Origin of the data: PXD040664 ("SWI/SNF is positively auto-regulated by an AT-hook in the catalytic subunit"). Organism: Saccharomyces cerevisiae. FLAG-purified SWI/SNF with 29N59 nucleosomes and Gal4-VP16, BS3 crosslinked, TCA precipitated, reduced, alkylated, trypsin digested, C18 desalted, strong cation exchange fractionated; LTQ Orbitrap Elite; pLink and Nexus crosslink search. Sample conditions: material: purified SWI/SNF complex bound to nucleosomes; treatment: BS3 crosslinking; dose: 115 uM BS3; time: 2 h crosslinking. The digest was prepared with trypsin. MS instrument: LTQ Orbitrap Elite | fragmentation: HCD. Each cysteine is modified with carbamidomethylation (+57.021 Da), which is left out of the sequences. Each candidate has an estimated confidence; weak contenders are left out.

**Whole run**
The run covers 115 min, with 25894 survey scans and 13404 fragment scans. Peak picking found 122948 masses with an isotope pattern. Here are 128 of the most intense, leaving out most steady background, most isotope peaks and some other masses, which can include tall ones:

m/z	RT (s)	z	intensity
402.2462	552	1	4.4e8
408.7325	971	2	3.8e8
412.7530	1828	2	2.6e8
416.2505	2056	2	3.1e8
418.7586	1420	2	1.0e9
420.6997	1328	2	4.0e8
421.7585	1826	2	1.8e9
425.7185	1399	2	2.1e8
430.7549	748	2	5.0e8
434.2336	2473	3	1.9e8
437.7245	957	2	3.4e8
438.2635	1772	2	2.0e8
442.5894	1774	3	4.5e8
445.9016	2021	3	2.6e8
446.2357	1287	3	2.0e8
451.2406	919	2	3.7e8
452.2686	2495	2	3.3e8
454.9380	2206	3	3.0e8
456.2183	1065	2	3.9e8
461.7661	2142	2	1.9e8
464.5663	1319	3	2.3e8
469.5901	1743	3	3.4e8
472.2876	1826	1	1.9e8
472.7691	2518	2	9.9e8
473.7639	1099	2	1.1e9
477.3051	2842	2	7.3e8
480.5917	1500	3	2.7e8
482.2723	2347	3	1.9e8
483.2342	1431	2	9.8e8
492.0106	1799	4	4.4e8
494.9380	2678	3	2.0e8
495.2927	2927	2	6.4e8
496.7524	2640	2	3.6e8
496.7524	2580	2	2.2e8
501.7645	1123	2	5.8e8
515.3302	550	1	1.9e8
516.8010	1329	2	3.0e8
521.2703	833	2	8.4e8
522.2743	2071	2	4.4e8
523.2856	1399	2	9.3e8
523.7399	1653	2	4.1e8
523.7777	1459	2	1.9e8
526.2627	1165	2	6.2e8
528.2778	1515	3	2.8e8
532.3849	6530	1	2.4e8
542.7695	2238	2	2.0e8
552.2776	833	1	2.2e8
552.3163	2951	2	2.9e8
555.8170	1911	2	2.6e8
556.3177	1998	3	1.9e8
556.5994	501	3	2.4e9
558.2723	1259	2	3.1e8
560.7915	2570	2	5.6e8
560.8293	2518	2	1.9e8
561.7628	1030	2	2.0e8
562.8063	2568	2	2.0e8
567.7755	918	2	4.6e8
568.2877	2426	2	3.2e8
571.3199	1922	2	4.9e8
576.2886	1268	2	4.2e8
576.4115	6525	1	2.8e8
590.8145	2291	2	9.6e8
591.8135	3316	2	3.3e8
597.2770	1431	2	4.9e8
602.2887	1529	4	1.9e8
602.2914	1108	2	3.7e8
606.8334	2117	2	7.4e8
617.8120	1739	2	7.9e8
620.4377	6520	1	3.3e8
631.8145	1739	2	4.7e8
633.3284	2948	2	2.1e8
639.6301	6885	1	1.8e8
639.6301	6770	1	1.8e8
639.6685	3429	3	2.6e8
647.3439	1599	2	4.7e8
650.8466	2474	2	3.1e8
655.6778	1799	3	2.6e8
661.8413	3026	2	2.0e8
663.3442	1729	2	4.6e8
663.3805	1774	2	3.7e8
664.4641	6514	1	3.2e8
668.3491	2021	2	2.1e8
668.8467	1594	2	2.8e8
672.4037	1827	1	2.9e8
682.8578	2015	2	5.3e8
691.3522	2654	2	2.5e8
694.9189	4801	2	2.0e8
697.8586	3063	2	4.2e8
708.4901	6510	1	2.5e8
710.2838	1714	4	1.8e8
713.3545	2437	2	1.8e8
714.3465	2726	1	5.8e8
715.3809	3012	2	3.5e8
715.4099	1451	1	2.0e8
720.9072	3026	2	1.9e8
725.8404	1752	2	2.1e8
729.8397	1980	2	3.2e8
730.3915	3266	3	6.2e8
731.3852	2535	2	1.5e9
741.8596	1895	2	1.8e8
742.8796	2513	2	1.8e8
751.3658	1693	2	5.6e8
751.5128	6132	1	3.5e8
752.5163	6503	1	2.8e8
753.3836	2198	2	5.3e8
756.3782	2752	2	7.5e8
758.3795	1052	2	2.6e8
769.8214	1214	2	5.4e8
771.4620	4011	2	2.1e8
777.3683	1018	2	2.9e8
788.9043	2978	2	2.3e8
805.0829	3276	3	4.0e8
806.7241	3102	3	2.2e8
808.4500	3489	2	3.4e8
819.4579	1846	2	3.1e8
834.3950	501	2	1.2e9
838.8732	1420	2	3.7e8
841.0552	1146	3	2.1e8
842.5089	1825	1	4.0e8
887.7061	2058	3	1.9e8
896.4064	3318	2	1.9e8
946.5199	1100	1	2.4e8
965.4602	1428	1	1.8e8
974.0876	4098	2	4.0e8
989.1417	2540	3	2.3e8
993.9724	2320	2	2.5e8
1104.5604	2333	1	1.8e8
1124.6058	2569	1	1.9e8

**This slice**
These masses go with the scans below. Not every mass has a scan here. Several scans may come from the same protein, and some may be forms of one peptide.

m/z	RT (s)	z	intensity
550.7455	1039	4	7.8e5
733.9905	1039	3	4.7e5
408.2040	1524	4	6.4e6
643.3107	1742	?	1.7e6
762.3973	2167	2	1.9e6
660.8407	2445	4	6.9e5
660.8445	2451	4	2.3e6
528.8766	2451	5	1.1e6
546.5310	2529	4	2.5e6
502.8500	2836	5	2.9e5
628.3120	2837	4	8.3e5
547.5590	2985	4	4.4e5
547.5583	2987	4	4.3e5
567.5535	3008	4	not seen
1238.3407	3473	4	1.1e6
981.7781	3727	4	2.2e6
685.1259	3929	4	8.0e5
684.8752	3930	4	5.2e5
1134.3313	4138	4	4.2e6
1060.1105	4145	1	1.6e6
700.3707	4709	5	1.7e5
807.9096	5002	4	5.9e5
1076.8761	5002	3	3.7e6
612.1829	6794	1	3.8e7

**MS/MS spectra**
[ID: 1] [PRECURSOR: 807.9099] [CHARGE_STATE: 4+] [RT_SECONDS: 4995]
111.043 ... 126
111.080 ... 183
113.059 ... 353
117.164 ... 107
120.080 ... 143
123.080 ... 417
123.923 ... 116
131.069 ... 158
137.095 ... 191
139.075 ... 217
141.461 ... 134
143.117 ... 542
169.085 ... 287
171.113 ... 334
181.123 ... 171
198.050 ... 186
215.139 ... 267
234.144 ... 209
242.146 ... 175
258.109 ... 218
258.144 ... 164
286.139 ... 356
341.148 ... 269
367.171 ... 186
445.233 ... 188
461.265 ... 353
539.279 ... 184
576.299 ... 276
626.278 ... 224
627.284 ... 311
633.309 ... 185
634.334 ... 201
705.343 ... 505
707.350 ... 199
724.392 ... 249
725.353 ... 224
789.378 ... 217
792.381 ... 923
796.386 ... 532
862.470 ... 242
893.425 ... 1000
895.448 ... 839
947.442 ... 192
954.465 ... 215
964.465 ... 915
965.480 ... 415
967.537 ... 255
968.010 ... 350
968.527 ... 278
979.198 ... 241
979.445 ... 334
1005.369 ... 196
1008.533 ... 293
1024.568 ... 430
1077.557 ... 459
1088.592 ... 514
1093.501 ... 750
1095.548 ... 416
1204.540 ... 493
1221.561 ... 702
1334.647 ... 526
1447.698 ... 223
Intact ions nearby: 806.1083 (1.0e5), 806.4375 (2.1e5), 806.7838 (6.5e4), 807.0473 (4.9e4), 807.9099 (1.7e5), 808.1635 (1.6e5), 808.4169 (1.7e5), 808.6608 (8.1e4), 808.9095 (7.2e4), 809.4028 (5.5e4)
Possible identities: {"GIDPQDGLVLSVAGQTETLIQEATSEDNLSK": "very high, 99%"}
From: Serine/threonine-protein kinase MEC1 (MEC1, P38111)
Assigned peaks: a2 (143.12); b2 (171.11); int TL (215.14); y2 (234.14); int QE (258.11); a3 (258.14); b3 (286.14); int DPQ (341.15); y4 (461.27); y5 (576.30); b6 (626.28); y6 (705.34); y7 (792.38); b8 (796.39); y8 (893.43); b9 (895.45); y9-NH3 (947.44); y9 (964.47); b10 (1008.53); b11-H2O (1077.56); y10 (1093.50); y11-NH3 (1204.54); y11 (1221.56); y12 (1334.65)

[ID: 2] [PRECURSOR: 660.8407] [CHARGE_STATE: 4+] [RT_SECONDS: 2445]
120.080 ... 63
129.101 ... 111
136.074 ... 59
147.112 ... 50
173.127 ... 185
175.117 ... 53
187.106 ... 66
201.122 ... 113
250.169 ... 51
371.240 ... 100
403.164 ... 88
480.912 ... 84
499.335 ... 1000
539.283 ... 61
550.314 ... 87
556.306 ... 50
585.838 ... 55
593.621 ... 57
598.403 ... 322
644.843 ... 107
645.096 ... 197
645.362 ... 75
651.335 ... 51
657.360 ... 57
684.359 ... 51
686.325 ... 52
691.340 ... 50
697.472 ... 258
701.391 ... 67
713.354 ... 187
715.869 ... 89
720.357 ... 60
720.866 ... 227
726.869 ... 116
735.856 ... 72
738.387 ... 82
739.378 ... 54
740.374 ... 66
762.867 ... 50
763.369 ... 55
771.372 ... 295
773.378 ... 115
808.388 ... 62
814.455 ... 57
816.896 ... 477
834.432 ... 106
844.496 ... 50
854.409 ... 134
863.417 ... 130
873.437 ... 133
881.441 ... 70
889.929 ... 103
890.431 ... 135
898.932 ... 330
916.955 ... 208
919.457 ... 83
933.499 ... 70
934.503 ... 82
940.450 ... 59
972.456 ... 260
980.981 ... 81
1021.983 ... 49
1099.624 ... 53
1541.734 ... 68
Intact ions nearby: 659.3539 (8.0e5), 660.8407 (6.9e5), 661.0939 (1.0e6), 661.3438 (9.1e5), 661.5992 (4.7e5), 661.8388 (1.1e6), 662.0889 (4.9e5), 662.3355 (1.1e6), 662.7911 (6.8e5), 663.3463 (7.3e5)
Possible identities: {"SLEKDFKFDM(+15.99)NVAPSAM(+15.99)VVPVRK": "very high, 99%"}
From: Serine/threonine-protein kinase MEC1 (MEC1, P38111)
Assigned peaks: imm(F) (120.08); y1-H2O (129.10); y1 (147.11); a2 (173.13); b2 (201.12); y4++ (250.17); int PSAM(+15.99) (403.16); y4 (499.34); y10++ (550.31); y11++ (585.84); y5 (598.40); precursor-CH4SO++++ (644.84); precursor-CH4SO++++ isotope (645.10); b11++ (686.33); y6 (697.47); b6 (720.36); b12++ (735.86); b13-NH3++ (762.87); b13-NH3++ isotope (763.37); b13++ (771.37); y7 (844.50); b15-H2O++ (854.41); b15++ (863.42); b16-H2O++ (889.93); b16-NH3++ (890.43); b16++ (898.93); b17++ (972.46); b18++ (1021.98); y10 (1099.62); b13 (1541.73)

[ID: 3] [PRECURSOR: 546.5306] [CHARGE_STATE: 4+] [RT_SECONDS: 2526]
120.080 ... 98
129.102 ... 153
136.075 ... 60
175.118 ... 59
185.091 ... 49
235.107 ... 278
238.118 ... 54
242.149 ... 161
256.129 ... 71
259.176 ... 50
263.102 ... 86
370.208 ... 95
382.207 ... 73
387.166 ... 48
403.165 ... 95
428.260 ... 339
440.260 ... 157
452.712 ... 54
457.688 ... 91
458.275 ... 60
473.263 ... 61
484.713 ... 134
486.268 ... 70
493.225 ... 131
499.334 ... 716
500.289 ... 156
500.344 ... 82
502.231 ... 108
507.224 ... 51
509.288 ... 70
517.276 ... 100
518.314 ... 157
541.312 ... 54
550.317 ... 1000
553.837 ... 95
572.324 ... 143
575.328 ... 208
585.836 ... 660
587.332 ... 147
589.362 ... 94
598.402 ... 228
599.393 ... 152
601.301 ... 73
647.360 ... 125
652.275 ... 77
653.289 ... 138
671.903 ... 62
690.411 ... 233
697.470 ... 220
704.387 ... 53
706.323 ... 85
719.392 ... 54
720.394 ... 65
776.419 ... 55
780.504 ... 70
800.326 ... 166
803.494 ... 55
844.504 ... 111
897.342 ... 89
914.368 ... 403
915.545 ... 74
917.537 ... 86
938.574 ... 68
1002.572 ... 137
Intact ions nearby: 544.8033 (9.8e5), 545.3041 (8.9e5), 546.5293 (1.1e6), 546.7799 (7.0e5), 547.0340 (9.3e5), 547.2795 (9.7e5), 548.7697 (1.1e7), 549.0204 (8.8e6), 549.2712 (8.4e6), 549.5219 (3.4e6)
Relative to scan 2, the neutral mass is about 457.24 Da lighter. Recurring here: scan 2's y4, y5, y6, y7, y10++ and y11++. Shifted by that mass, divided by the ion's charge: scan 2's b12++ to 507.22 (b8++ here).
Possible identities: {"DFKFDM(+15.99)NVAPSAM(+15.99)VVPVRK": "very high, 99%"}
From: Serine/threonine-protein kinase MEC1 (MEC1, P38111)
Assigned peaks: imm(F) (120.08); y1-H2O (129.10); int PS (185.09); a2 (235.11); int APS-H2O (238.12); int APS (256.13); b2 (263.10); int NVAP (382.21); int PSAM(+15.99) (403.17); b7++ (457.69); y8++ (458.28); y4 (499.33); int PSAM(+15.99)V (502.23); b8++ (507.22); y10-CH4SO++ (518.31); y10-H2O++ (541.31); y10++ (550.32); y11-CH4SO++ (553.84); y11++ (585.84); y5 (598.40); int PSAM(+15.99)VV (601.30); b5 (653.29); y6 (697.47); y7-CH4SO (780.50); b6 (800.33); y7 (844.50); b7-NH3 (897.34); b7 (914.37); y8 (915.55); y9-CH4SO (938.57); y9 (1002.57)

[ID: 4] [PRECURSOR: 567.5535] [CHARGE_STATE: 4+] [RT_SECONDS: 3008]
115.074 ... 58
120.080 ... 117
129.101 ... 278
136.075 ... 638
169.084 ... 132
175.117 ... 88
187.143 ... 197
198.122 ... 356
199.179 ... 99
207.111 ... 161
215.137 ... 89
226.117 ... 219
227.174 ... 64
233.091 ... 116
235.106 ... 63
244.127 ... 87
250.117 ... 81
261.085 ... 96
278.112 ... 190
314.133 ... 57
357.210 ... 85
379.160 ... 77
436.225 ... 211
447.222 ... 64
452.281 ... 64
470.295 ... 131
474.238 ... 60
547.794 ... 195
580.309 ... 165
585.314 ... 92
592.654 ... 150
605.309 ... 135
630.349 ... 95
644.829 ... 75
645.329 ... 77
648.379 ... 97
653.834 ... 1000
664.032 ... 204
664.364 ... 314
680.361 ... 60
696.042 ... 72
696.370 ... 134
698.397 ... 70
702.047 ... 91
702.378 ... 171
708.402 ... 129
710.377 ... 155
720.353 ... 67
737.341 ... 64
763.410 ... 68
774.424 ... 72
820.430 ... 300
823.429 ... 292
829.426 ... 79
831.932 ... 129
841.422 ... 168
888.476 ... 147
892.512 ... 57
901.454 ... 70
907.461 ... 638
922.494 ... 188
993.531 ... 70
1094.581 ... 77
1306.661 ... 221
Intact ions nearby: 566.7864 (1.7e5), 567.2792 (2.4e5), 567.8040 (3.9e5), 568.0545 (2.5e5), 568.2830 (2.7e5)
Possible identities: {"YNTILDKIPDTAVDKELYR": "very high, 99%"}
From: Syntaxin-8 (SYN8, P31377)
Assigned peaks: imm(Y) (136.08); y1 (175.12); int TI-CO (187.14); int IL-CO (199.18); int TI (215.14); int IL (227.17); int DK (244.13); a2 (250.12); b2-NH3 (261.09); b2 (278.11); int PDT (314.13); int LDK (357.21); b3 (379.16); y11+++ (436.23); int ILDK (470.30); b4-H2O (474.24); y9++ (547.79); y4 (580.31); y15+++ (592.65); y10++ (605.31); y16+++ (630.35); y11-H2O++ (644.83); y11-H2O++ isotope (645.33); y11++ (653.83); y17+++ (664.03); y17+++ isotope (664.36); y18+++ (702.05); y18+++ isotope (702.38); y5 (708.40); y12++ (710.38); b6 (720.35); y13++ (774.42); y6 (823.43); y14++ (831.93); y15++ (888.48); y7 (922.49); y8 (993.53); y9 (1094.58); y11 (1306.66)

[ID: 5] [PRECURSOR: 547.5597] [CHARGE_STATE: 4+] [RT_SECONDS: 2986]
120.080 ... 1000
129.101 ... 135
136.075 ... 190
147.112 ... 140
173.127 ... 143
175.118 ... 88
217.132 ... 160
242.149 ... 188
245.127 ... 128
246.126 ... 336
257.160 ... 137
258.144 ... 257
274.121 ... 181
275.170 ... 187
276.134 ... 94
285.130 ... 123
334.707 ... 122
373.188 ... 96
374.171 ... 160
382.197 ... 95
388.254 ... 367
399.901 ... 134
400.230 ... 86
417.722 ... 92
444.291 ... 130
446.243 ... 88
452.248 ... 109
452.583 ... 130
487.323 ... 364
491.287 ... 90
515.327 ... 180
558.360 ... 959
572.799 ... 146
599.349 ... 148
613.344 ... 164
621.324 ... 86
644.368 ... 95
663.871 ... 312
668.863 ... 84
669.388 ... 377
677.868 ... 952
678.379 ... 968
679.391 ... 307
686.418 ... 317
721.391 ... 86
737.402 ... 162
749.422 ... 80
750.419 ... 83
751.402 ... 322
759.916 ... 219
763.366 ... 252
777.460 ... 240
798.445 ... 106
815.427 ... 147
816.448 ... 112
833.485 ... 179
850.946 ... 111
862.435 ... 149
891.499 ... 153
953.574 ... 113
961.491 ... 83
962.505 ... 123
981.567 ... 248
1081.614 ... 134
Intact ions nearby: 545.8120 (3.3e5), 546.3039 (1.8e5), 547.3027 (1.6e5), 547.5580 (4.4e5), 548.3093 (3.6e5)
Possible identities: {"CLVNRKPIPFEFQAVIQK": "very high, 99%"}
From: Transcription regulatory protein SNF2 (SNF2, P22082)
Assigned peaks: imm(F) (120.08); y1-H2O (129.10); y1 (147.11); int PF-CO (217.13); int IQ (242.15); int PF (245.13); a2 (246.13); y2-H2O (257.16); y2-NH3 (258.14); b2 (274.12); y2 (275.17); int FQ (276.13); b3 (373.19); int PFE (374.17); y3 (388.25); b11+++ (452.25); b11+++ isotope (452.58); y4 (487.32); b8++ (491.29); y5 (558.36); b10++ (613.34); b11-H2O++ (668.86); y6-NH3 (669.39); b11++ (677.87); y6 (686.42); b12++ (751.40); b13++ (815.43); y7 (833.49); b14++ (850.95); a8 (953.57); b8 (981.57)

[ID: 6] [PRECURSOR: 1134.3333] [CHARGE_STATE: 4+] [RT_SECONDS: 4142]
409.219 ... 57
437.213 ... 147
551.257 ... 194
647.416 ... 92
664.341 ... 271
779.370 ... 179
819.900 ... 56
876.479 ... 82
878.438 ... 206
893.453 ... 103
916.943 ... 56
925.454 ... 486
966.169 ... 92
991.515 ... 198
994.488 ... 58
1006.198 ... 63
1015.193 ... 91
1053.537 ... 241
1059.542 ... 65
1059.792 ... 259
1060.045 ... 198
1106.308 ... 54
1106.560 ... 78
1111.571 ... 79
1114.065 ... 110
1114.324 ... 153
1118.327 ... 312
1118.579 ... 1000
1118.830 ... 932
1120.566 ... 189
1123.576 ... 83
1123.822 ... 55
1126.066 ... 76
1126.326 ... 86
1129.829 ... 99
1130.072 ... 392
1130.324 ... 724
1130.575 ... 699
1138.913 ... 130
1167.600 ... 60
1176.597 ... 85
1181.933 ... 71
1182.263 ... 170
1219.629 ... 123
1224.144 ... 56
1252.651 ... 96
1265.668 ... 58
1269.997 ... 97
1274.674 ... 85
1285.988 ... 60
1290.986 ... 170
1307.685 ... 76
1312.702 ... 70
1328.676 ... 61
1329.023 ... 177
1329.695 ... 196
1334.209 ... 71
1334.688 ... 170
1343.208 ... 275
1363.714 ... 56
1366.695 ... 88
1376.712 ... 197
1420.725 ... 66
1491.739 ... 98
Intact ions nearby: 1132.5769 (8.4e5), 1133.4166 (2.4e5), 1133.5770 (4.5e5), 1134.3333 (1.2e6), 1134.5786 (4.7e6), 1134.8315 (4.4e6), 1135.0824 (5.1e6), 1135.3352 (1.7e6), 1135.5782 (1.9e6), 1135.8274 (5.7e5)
Possible identities: {"LGEHNIDVLEGNEQFINAAKIITHRNFNGNTLDNDIMLIK": "low, 40%"}
Assigned peaks: a4 (409.22); b4 (437.21); b5 (551.26); b6 (664.34); b7 (779.37); b8 (878.44); b9 (991.52); y37++++ (1059.54); y37++++ isotope (1059.79); y37++++ 2nd isotope (1060.05); y19-NH3++ (1106.56); b10 (1120.57); precursor-H2O++++ (1129.83); precursor-NH3++++ (1130.07); precursor-NH3++++ isotope (1130.32); precursor-NH3++++ 2nd isotope (1130.58); y30+++ (1138.91); y31+++ (1181.93); y31+++ isotope (1182.26); y32+++ (1219.63); y33+++ (1252.65); y34+++ (1290.99); y35+++ (1328.68); y12-NH3 (1329.70); y24++ (1363.71); y36+++ (1366.70)

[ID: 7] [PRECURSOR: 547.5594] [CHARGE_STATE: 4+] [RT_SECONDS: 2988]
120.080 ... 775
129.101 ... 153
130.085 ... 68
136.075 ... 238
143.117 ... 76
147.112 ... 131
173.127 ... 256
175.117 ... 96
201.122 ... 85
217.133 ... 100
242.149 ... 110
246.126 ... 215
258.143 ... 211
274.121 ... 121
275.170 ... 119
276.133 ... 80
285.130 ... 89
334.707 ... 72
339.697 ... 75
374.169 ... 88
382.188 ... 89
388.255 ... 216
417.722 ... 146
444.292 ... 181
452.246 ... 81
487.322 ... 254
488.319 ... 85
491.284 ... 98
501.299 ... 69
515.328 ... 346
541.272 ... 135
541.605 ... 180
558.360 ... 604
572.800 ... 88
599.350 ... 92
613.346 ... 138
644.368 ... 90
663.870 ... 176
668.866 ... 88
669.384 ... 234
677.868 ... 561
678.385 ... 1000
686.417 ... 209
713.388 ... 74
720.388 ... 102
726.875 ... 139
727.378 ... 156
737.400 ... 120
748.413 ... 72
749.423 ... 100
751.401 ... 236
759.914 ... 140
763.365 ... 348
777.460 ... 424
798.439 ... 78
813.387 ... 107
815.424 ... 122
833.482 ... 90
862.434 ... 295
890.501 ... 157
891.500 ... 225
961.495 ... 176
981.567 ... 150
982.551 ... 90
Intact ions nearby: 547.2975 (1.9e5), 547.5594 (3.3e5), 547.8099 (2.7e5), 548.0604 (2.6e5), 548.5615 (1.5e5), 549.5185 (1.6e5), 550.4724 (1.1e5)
The same precursor as scan 5 and at about the same time. Shared peaks include scan 5's b13++, y1, y2, y3, y4, y5, y6 and y7.
Possible identities: {"CLVNRKPIPFEFQAVIQK": "very high, 99%"}
From: Transcription regulatory protein SNF2 (SNF2, P22082)
Assigned peaks: imm(F) (120.08); y1-H2O (129.10); y1-NH3 (130.09); y1 (147.11); int IQ (242.15); a2 (246.13); y2-NH3 (258.14); b2 (274.12); y2 (275.17); int FQ (276.13); int PFE (374.17); y3 (388.26); b11+++ (452.25); y4 (487.32); b8++ (491.28); y5 (558.36); b10++ (613.35); b11-H2O++ (668.87); y6-NH3 (669.38); b11++ (677.87); y6 (686.42); b12++ (751.40); b13++ (815.42); y7 (833.48); b8 (981.57)

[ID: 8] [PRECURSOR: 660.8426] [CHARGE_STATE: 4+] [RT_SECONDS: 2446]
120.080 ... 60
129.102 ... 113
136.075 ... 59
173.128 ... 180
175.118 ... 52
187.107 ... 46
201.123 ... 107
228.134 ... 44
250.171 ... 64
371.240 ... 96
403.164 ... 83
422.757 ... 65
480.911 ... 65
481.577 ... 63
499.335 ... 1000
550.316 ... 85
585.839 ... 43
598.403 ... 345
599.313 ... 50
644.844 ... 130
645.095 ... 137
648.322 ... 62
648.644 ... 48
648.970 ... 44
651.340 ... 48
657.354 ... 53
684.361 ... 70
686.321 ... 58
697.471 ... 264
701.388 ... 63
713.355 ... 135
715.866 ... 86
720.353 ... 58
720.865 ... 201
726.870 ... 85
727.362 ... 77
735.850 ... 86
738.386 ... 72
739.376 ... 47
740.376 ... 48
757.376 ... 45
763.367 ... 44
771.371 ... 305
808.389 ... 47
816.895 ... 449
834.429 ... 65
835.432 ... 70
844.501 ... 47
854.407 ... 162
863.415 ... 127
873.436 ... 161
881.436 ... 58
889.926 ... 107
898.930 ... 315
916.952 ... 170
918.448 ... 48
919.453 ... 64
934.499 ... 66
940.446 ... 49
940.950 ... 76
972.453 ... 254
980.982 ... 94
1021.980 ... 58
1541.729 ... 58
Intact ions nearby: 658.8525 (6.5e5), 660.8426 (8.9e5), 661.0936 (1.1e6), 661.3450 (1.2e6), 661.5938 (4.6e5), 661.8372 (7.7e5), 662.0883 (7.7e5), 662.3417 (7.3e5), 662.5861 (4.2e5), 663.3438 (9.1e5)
The same precursor as scan 2 and at about the same time. Recurring here: that scan's b18++, y4, y4++, y5, y6, y7, y10++ and y11++.
Possible identities: {"SLEKDFKFDM(+15.99)NVAPSAM(+15.99)VVPVRK": "high, 90%"}
From: Serine/threonine-protein kinase MEC1 (MEC1, P38111)
Assigned peaks: imm(F) (120.08); y1-H2O (129.10); a2 (173.13); b2 (201.12); y4++ (250.17); int PSAM(+15.99) (403.16); y7++ (422.76); y4 (499.34); y10++ (550.32); y11++ (585.84); y5 (598.40); precursor-CH4SO++++ (644.84); precursor-CH4SO++++ isotope (645.10); b17+++ (648.64); b11++ (686.32); y6 (697.47); b6 (720.35); b12++ (735.85); b13++ (771.37); y7 (844.50); b15-H2O++ (854.41); b15++ (863.42); b16-H2O++ (889.93); b16++ (898.93); b17++ (972.45); b18++ (1021.98); b13 (1541.73)

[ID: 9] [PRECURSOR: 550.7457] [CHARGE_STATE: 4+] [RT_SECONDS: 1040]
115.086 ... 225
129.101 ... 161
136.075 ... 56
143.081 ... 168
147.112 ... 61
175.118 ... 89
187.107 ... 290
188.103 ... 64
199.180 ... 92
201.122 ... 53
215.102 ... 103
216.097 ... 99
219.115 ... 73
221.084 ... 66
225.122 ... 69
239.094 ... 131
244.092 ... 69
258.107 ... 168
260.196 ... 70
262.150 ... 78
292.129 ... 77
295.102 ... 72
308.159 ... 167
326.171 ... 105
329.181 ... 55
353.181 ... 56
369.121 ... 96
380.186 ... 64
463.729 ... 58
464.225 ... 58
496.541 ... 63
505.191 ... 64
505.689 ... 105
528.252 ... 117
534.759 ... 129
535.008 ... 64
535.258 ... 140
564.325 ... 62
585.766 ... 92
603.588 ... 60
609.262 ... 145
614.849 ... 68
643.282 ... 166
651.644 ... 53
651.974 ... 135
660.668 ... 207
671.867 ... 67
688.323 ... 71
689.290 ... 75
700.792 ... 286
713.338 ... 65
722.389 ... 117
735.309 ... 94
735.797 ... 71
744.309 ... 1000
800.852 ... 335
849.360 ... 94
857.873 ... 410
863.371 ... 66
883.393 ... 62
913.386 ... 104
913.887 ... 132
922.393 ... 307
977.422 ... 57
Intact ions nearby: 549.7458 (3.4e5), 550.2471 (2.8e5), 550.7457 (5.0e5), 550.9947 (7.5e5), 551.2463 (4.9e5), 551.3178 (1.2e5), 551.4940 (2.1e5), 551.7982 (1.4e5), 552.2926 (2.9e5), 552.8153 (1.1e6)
Possible identities: {"AADVENLSDDDEHRQNESR": "very high, 99%"}
From: Bud site selection protein 3 (BUD3, P25558)
Assigned peaks: a2 (115.09); b2 (143.08); y1 (175.12); int DV-CO (187.11); int LS (201.12); int DV (215.10); int EN-CO (216.10); int EN (244.09); b3 (258.11); y2 (262.15); y7++ (463.73); y12+++ (496.54); y8++ (528.25); y9++ (585.77); y10++ (643.28); y11++ (700.79); b7 (713.34); y12-H2O++ (735.31); y12-NH3++ (735.80); y12++ (744.31); y13++ (800.85); y14-NH3++ (849.36); y14++ (857.87); y15-H2O++ (913.39); y15-NH3++ (913.89); y15++ (922.39)

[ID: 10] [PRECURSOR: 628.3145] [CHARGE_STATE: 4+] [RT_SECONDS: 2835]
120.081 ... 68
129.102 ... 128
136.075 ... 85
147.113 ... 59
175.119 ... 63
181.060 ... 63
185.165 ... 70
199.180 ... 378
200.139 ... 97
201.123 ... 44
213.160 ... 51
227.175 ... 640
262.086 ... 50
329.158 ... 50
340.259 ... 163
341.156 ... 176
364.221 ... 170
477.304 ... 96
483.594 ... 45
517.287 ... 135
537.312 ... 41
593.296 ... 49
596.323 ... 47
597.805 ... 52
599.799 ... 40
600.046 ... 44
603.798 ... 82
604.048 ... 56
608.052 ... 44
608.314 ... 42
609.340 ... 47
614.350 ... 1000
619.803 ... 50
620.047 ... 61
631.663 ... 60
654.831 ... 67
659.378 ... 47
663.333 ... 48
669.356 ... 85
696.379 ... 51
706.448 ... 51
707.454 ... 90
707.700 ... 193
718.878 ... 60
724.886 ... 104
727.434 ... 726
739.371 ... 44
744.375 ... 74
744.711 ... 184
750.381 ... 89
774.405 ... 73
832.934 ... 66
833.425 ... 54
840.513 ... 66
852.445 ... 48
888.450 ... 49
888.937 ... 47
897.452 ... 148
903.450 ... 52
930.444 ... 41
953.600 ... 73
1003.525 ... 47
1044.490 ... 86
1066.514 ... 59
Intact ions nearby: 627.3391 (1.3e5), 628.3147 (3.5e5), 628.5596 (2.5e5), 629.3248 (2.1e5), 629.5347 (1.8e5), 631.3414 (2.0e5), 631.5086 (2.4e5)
Possible identities: {"NM(+15.99)QDLVEDLKNKYEDEINKR": "very high, 99%"}
From: Keratin, type II cytoskeletal 6B (KRT6B, P04259, Homo sapiens) (or a close relative), a common contaminant
Assigned peaks: imm(Y) (136.08); y1 (175.12); b2 (262.09); y12+++ (517.29); y9++ (597.81); y19++++ (599.80); y19++++ isotope (600.05); y15+++ (631.66); y10++ (654.83); y5 (659.38); y16+++ (669.36); y17+++ (707.70); y11++ (718.88); y18+++ (750.38); y6 (774.41); y13++ (832.93); y14-H2O++ (888.45); y14-NH3++ (888.94); y14++ (897.45); y7 (903.45); y16++ (1003.53); y8 (1066.51)

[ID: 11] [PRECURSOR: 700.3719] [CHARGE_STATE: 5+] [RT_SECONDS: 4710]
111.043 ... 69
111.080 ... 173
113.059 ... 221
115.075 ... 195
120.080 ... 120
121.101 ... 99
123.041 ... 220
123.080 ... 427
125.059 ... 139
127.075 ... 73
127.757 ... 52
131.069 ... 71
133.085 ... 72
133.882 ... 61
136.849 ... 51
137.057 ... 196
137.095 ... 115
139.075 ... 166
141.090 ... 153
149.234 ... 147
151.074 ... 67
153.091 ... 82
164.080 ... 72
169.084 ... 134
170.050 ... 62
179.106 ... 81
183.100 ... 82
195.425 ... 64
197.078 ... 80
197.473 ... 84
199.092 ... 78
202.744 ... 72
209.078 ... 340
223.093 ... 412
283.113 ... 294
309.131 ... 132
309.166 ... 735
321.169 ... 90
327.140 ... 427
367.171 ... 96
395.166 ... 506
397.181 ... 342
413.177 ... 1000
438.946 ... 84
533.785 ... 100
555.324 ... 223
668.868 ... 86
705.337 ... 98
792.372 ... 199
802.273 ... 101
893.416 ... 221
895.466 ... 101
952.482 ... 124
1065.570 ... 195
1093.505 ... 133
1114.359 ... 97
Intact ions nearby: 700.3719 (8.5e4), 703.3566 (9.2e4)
Against scan 1, this peptide measures about 269.21 Da heavier. The peaks in common include that scan's y6, y7, y8 and y10.
Possible identities: {"IRGIDPQDGLVLSVAGQTETLIQEATSEDNLSK": "high, 90%"}
From: Serine/threonine-protein kinase MEC1 (MEC1, P38111)
Assigned peaks: b5 (555.32); y6 (705.34); y7 (792.37); y8 (893.42); b8 (895.47); b9 (952.48); b10 (1065.57); y10 (1093.51)

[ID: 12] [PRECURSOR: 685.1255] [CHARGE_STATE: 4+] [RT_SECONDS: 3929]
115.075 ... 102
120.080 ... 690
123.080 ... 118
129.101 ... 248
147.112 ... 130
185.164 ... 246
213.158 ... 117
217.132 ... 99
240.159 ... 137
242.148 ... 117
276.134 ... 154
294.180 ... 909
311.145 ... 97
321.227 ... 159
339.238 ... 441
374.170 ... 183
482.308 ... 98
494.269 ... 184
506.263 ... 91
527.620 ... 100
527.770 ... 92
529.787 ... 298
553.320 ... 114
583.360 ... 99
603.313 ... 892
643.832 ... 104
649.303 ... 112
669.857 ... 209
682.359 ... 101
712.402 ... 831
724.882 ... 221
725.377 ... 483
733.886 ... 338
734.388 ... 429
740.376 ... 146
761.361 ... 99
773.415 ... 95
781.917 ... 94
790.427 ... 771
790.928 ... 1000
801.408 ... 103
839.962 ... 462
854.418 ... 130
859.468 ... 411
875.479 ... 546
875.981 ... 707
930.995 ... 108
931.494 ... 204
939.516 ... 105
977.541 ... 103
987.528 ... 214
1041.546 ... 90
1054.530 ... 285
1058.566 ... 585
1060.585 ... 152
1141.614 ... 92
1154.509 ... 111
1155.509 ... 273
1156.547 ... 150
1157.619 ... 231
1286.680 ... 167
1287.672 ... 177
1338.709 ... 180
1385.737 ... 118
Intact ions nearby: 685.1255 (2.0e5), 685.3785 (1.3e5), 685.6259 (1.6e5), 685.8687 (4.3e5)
Possible identities: {"KPIPFEFQAVIQ(+0.98)KSINHPPDFKR": "low, 50%", "KPIPFEFQAVIQKSINHPPDFKR picked at isotope +1": "very low, 30%", "KPIPFEFQAVIQKSIN(+0.98)HPPDFKR": "very low, 5%"}
From: Transcription regulatory protein SNF2 (SNF2, P22082)
Assigned peaks (best match): imm(F) (120.08); int VI-CO (185.16); int VI (213.16); y3-NH3++ (217.13); int FQ (276.13); b3-H2O (321.23); b3 (339.24); int PFE (374.17); b8++ (494.27); y13+++ (527.62); b9++ (529.79); b5 (583.36); b6 (712.40); y12-H2O++ (725.38); y12++ (734.39); y13-H2O++ (781.92); y13++ (790.93); b7 (859.47); y15++ (875.98); y16-H2O++ (931.00); y16-NH3++ (931.49); b8 (987.53); b9-NH3 (1041.55); b9 (1058.57)

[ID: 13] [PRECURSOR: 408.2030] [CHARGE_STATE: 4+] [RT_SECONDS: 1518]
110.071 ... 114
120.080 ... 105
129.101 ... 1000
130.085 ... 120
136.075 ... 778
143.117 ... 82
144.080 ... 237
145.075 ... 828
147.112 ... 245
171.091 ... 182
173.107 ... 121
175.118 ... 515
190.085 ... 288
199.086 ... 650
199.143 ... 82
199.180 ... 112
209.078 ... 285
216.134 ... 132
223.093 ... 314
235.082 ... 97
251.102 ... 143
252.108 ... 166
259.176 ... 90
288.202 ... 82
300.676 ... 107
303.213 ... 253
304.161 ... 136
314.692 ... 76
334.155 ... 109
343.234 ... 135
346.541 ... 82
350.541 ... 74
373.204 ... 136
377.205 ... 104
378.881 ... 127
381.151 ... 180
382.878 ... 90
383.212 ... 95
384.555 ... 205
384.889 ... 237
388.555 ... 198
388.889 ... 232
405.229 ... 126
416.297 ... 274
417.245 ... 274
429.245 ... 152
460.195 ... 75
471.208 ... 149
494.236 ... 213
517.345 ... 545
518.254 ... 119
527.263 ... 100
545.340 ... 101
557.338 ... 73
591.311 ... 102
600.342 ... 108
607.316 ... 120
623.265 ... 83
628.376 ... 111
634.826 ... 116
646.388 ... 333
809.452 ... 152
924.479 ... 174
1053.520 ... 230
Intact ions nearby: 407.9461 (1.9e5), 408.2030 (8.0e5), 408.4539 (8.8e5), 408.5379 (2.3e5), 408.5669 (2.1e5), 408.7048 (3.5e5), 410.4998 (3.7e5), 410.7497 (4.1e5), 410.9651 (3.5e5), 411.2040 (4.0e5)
Possible identities: unassigned

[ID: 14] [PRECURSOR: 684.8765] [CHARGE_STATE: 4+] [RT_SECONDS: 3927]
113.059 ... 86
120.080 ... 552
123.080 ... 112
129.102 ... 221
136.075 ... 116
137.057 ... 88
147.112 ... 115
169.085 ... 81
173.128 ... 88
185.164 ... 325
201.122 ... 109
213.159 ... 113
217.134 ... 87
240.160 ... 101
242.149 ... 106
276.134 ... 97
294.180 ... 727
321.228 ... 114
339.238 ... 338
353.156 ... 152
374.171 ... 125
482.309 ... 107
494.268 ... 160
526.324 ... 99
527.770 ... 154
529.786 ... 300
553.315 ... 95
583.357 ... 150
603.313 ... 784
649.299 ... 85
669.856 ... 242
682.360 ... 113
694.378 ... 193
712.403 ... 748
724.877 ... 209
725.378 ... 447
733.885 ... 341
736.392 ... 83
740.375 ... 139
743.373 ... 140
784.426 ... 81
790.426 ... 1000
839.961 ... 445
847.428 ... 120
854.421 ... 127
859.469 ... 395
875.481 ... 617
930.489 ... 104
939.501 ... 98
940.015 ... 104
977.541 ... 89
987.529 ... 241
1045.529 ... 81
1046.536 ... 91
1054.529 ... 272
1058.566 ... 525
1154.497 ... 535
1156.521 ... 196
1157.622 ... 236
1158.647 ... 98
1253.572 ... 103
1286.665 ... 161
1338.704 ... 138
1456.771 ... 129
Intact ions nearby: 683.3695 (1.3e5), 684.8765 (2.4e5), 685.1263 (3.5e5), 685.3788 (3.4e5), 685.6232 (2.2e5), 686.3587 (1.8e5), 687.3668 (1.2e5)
Possible identities: {"KPIPFEFQAVIQKSINHPPDFKR": "high, 90%"}
From: Transcription regulatory protein SNF2 (SNF2, P22082)
Assigned peaks: imm(F) (120.08); int SI-CO (173.13); int VI-CO (185.16); int SI (201.12); int VI (213.16); y3-NH3++ (217.13); int IQ (242.15); int FQ (276.13); b3-H2O (321.23); b3 (339.24); int PFE (374.17); b8++ (494.27); b9++ (529.79); b5 (583.36); int PFEFQ (649.30); y11++ (669.86); b6-H2O (694.38); b6 (712.40); y12-H2O++ (724.88); y12-NH3++ (725.38); y12++ (733.89); y13++ (790.43); y14++ (839.96); b7 (859.47); y15++ (875.48); y16++ (939.50); b8 (987.53); b9 (1058.57); b10 (1157.62); y11 (1338.70)

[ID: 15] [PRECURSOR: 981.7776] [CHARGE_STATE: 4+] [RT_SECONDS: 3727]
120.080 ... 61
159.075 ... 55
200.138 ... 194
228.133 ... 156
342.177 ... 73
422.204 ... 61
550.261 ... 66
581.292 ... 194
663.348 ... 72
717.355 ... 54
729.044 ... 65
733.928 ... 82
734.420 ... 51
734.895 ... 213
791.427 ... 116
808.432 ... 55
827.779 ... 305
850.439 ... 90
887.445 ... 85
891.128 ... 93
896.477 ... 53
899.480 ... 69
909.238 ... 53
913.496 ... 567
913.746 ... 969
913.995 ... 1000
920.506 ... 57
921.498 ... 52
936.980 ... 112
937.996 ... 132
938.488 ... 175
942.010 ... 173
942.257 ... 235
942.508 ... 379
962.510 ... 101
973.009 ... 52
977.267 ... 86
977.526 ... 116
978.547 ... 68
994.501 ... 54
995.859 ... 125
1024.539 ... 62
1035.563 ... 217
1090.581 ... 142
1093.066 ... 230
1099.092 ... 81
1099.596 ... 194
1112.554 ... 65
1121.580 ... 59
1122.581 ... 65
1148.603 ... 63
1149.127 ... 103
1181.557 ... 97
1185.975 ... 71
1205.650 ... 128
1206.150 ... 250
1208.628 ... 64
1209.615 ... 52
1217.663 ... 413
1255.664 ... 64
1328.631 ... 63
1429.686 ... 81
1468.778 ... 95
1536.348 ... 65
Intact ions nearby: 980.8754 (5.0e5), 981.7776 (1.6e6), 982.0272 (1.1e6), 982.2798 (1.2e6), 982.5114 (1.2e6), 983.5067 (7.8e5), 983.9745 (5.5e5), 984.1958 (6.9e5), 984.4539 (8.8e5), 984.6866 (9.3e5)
Possible identities: unknown

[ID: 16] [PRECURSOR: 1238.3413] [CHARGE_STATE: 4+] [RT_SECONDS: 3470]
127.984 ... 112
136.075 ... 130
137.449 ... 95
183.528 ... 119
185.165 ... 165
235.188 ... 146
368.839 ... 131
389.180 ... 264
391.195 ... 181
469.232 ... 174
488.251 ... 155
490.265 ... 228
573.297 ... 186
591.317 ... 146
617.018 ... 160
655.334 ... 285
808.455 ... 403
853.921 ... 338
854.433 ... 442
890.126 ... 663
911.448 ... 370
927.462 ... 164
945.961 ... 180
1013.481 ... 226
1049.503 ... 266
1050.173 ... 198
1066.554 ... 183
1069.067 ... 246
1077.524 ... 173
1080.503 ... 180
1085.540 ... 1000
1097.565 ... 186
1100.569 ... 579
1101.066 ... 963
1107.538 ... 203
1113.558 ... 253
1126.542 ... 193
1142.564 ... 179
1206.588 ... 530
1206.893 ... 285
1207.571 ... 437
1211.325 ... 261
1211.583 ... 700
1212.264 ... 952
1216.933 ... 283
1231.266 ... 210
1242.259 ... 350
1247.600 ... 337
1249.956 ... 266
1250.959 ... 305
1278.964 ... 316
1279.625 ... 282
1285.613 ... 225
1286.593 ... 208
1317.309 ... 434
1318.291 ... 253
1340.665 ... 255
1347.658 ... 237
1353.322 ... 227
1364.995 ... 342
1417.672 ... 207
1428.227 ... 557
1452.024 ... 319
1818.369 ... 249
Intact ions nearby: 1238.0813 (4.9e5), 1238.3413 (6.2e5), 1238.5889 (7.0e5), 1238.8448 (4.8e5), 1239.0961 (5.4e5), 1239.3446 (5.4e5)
Possible identities: unidentified

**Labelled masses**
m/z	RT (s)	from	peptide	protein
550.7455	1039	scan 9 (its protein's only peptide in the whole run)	AADVENLSDDDEHRQNESR	BUD3 (rests on one peptide)
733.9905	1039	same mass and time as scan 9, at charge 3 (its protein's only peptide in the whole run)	AADVENLSDDDEHRQNESR	BUD3 (rests on one peptide)
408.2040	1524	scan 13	unknown	-
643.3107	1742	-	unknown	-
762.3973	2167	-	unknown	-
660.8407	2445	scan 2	SLEKDFKFDM(+15.99)NVAPSAM(+15.99)VVPVRK	MEC1
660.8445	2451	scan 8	SLEKDFKFDM(+15.99)NVAPSAM(+15.99)VVPVRK	MEC1
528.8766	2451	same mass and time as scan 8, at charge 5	SLEKDFKFDM(+15.99)NVAPSAM(+15.99)VVPVRK	MEC1
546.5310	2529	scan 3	DFKFDM(+15.99)NVAPSAM(+15.99)VVPVRK	MEC1
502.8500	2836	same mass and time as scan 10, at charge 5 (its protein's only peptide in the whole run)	NM(+15.99)QDLVEDLKNKYEDEINKR	KRT6B of Homo sapiens (or a close relative), a contaminant (rests on one peptide)
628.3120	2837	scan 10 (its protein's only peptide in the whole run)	NM(+15.99)QDLVEDLKNKYEDEINKR	KRT6B of Homo sapiens (or a close relative), a contaminant (rests on one peptide)
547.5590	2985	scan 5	CLVNRKPIPFEFQAVIQK	SNF2
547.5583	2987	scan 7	CLVNRKPIPFEFQAVIQK	SNF2
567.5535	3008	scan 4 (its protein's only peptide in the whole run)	YNTILDKIPDTAVDKELYR	SYN8 (rests on one peptide)
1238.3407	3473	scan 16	unknown	-
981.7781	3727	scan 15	unknown	-
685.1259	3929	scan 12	KPIPFEFQAVIQ(+0.98)KSINHPPDFKR (modification uncertain)	SNF2
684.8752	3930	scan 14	KPIPFEFQAVIQKSINHPPDFKR	SNF2
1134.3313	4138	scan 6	LGEHNIDVLEGNEQFINAAKIITHRNFNGNTLDNDIMLIK (only a guess)	-
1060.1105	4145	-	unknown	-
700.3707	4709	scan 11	IRGIDPQDGLVLSVAGQTETLIQEATSEDNLSK	MEC1
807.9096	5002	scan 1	GIDPQDGLVLSVAGQTETLIQEATSEDNLSK	MEC1
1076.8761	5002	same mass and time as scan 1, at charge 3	GIDPQDGLVLSVAGQTETLIQEATSEDNLSK	MEC1
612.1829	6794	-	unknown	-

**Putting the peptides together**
- Scans 1, 2, 3, 8 and 11: 4 peptides of Serine/threonine-protein kinase MEC1 (MEC1, P38111). These scans cover residues 1999-2021 and 2327-2359 of its 2368 residues.
- Scans 5, 7, 12 and 14: 2 peptides of Transcription regulatory protein SNF2 (SNF2, P22082). These scans cover residues 265-292 of its 1703 residues.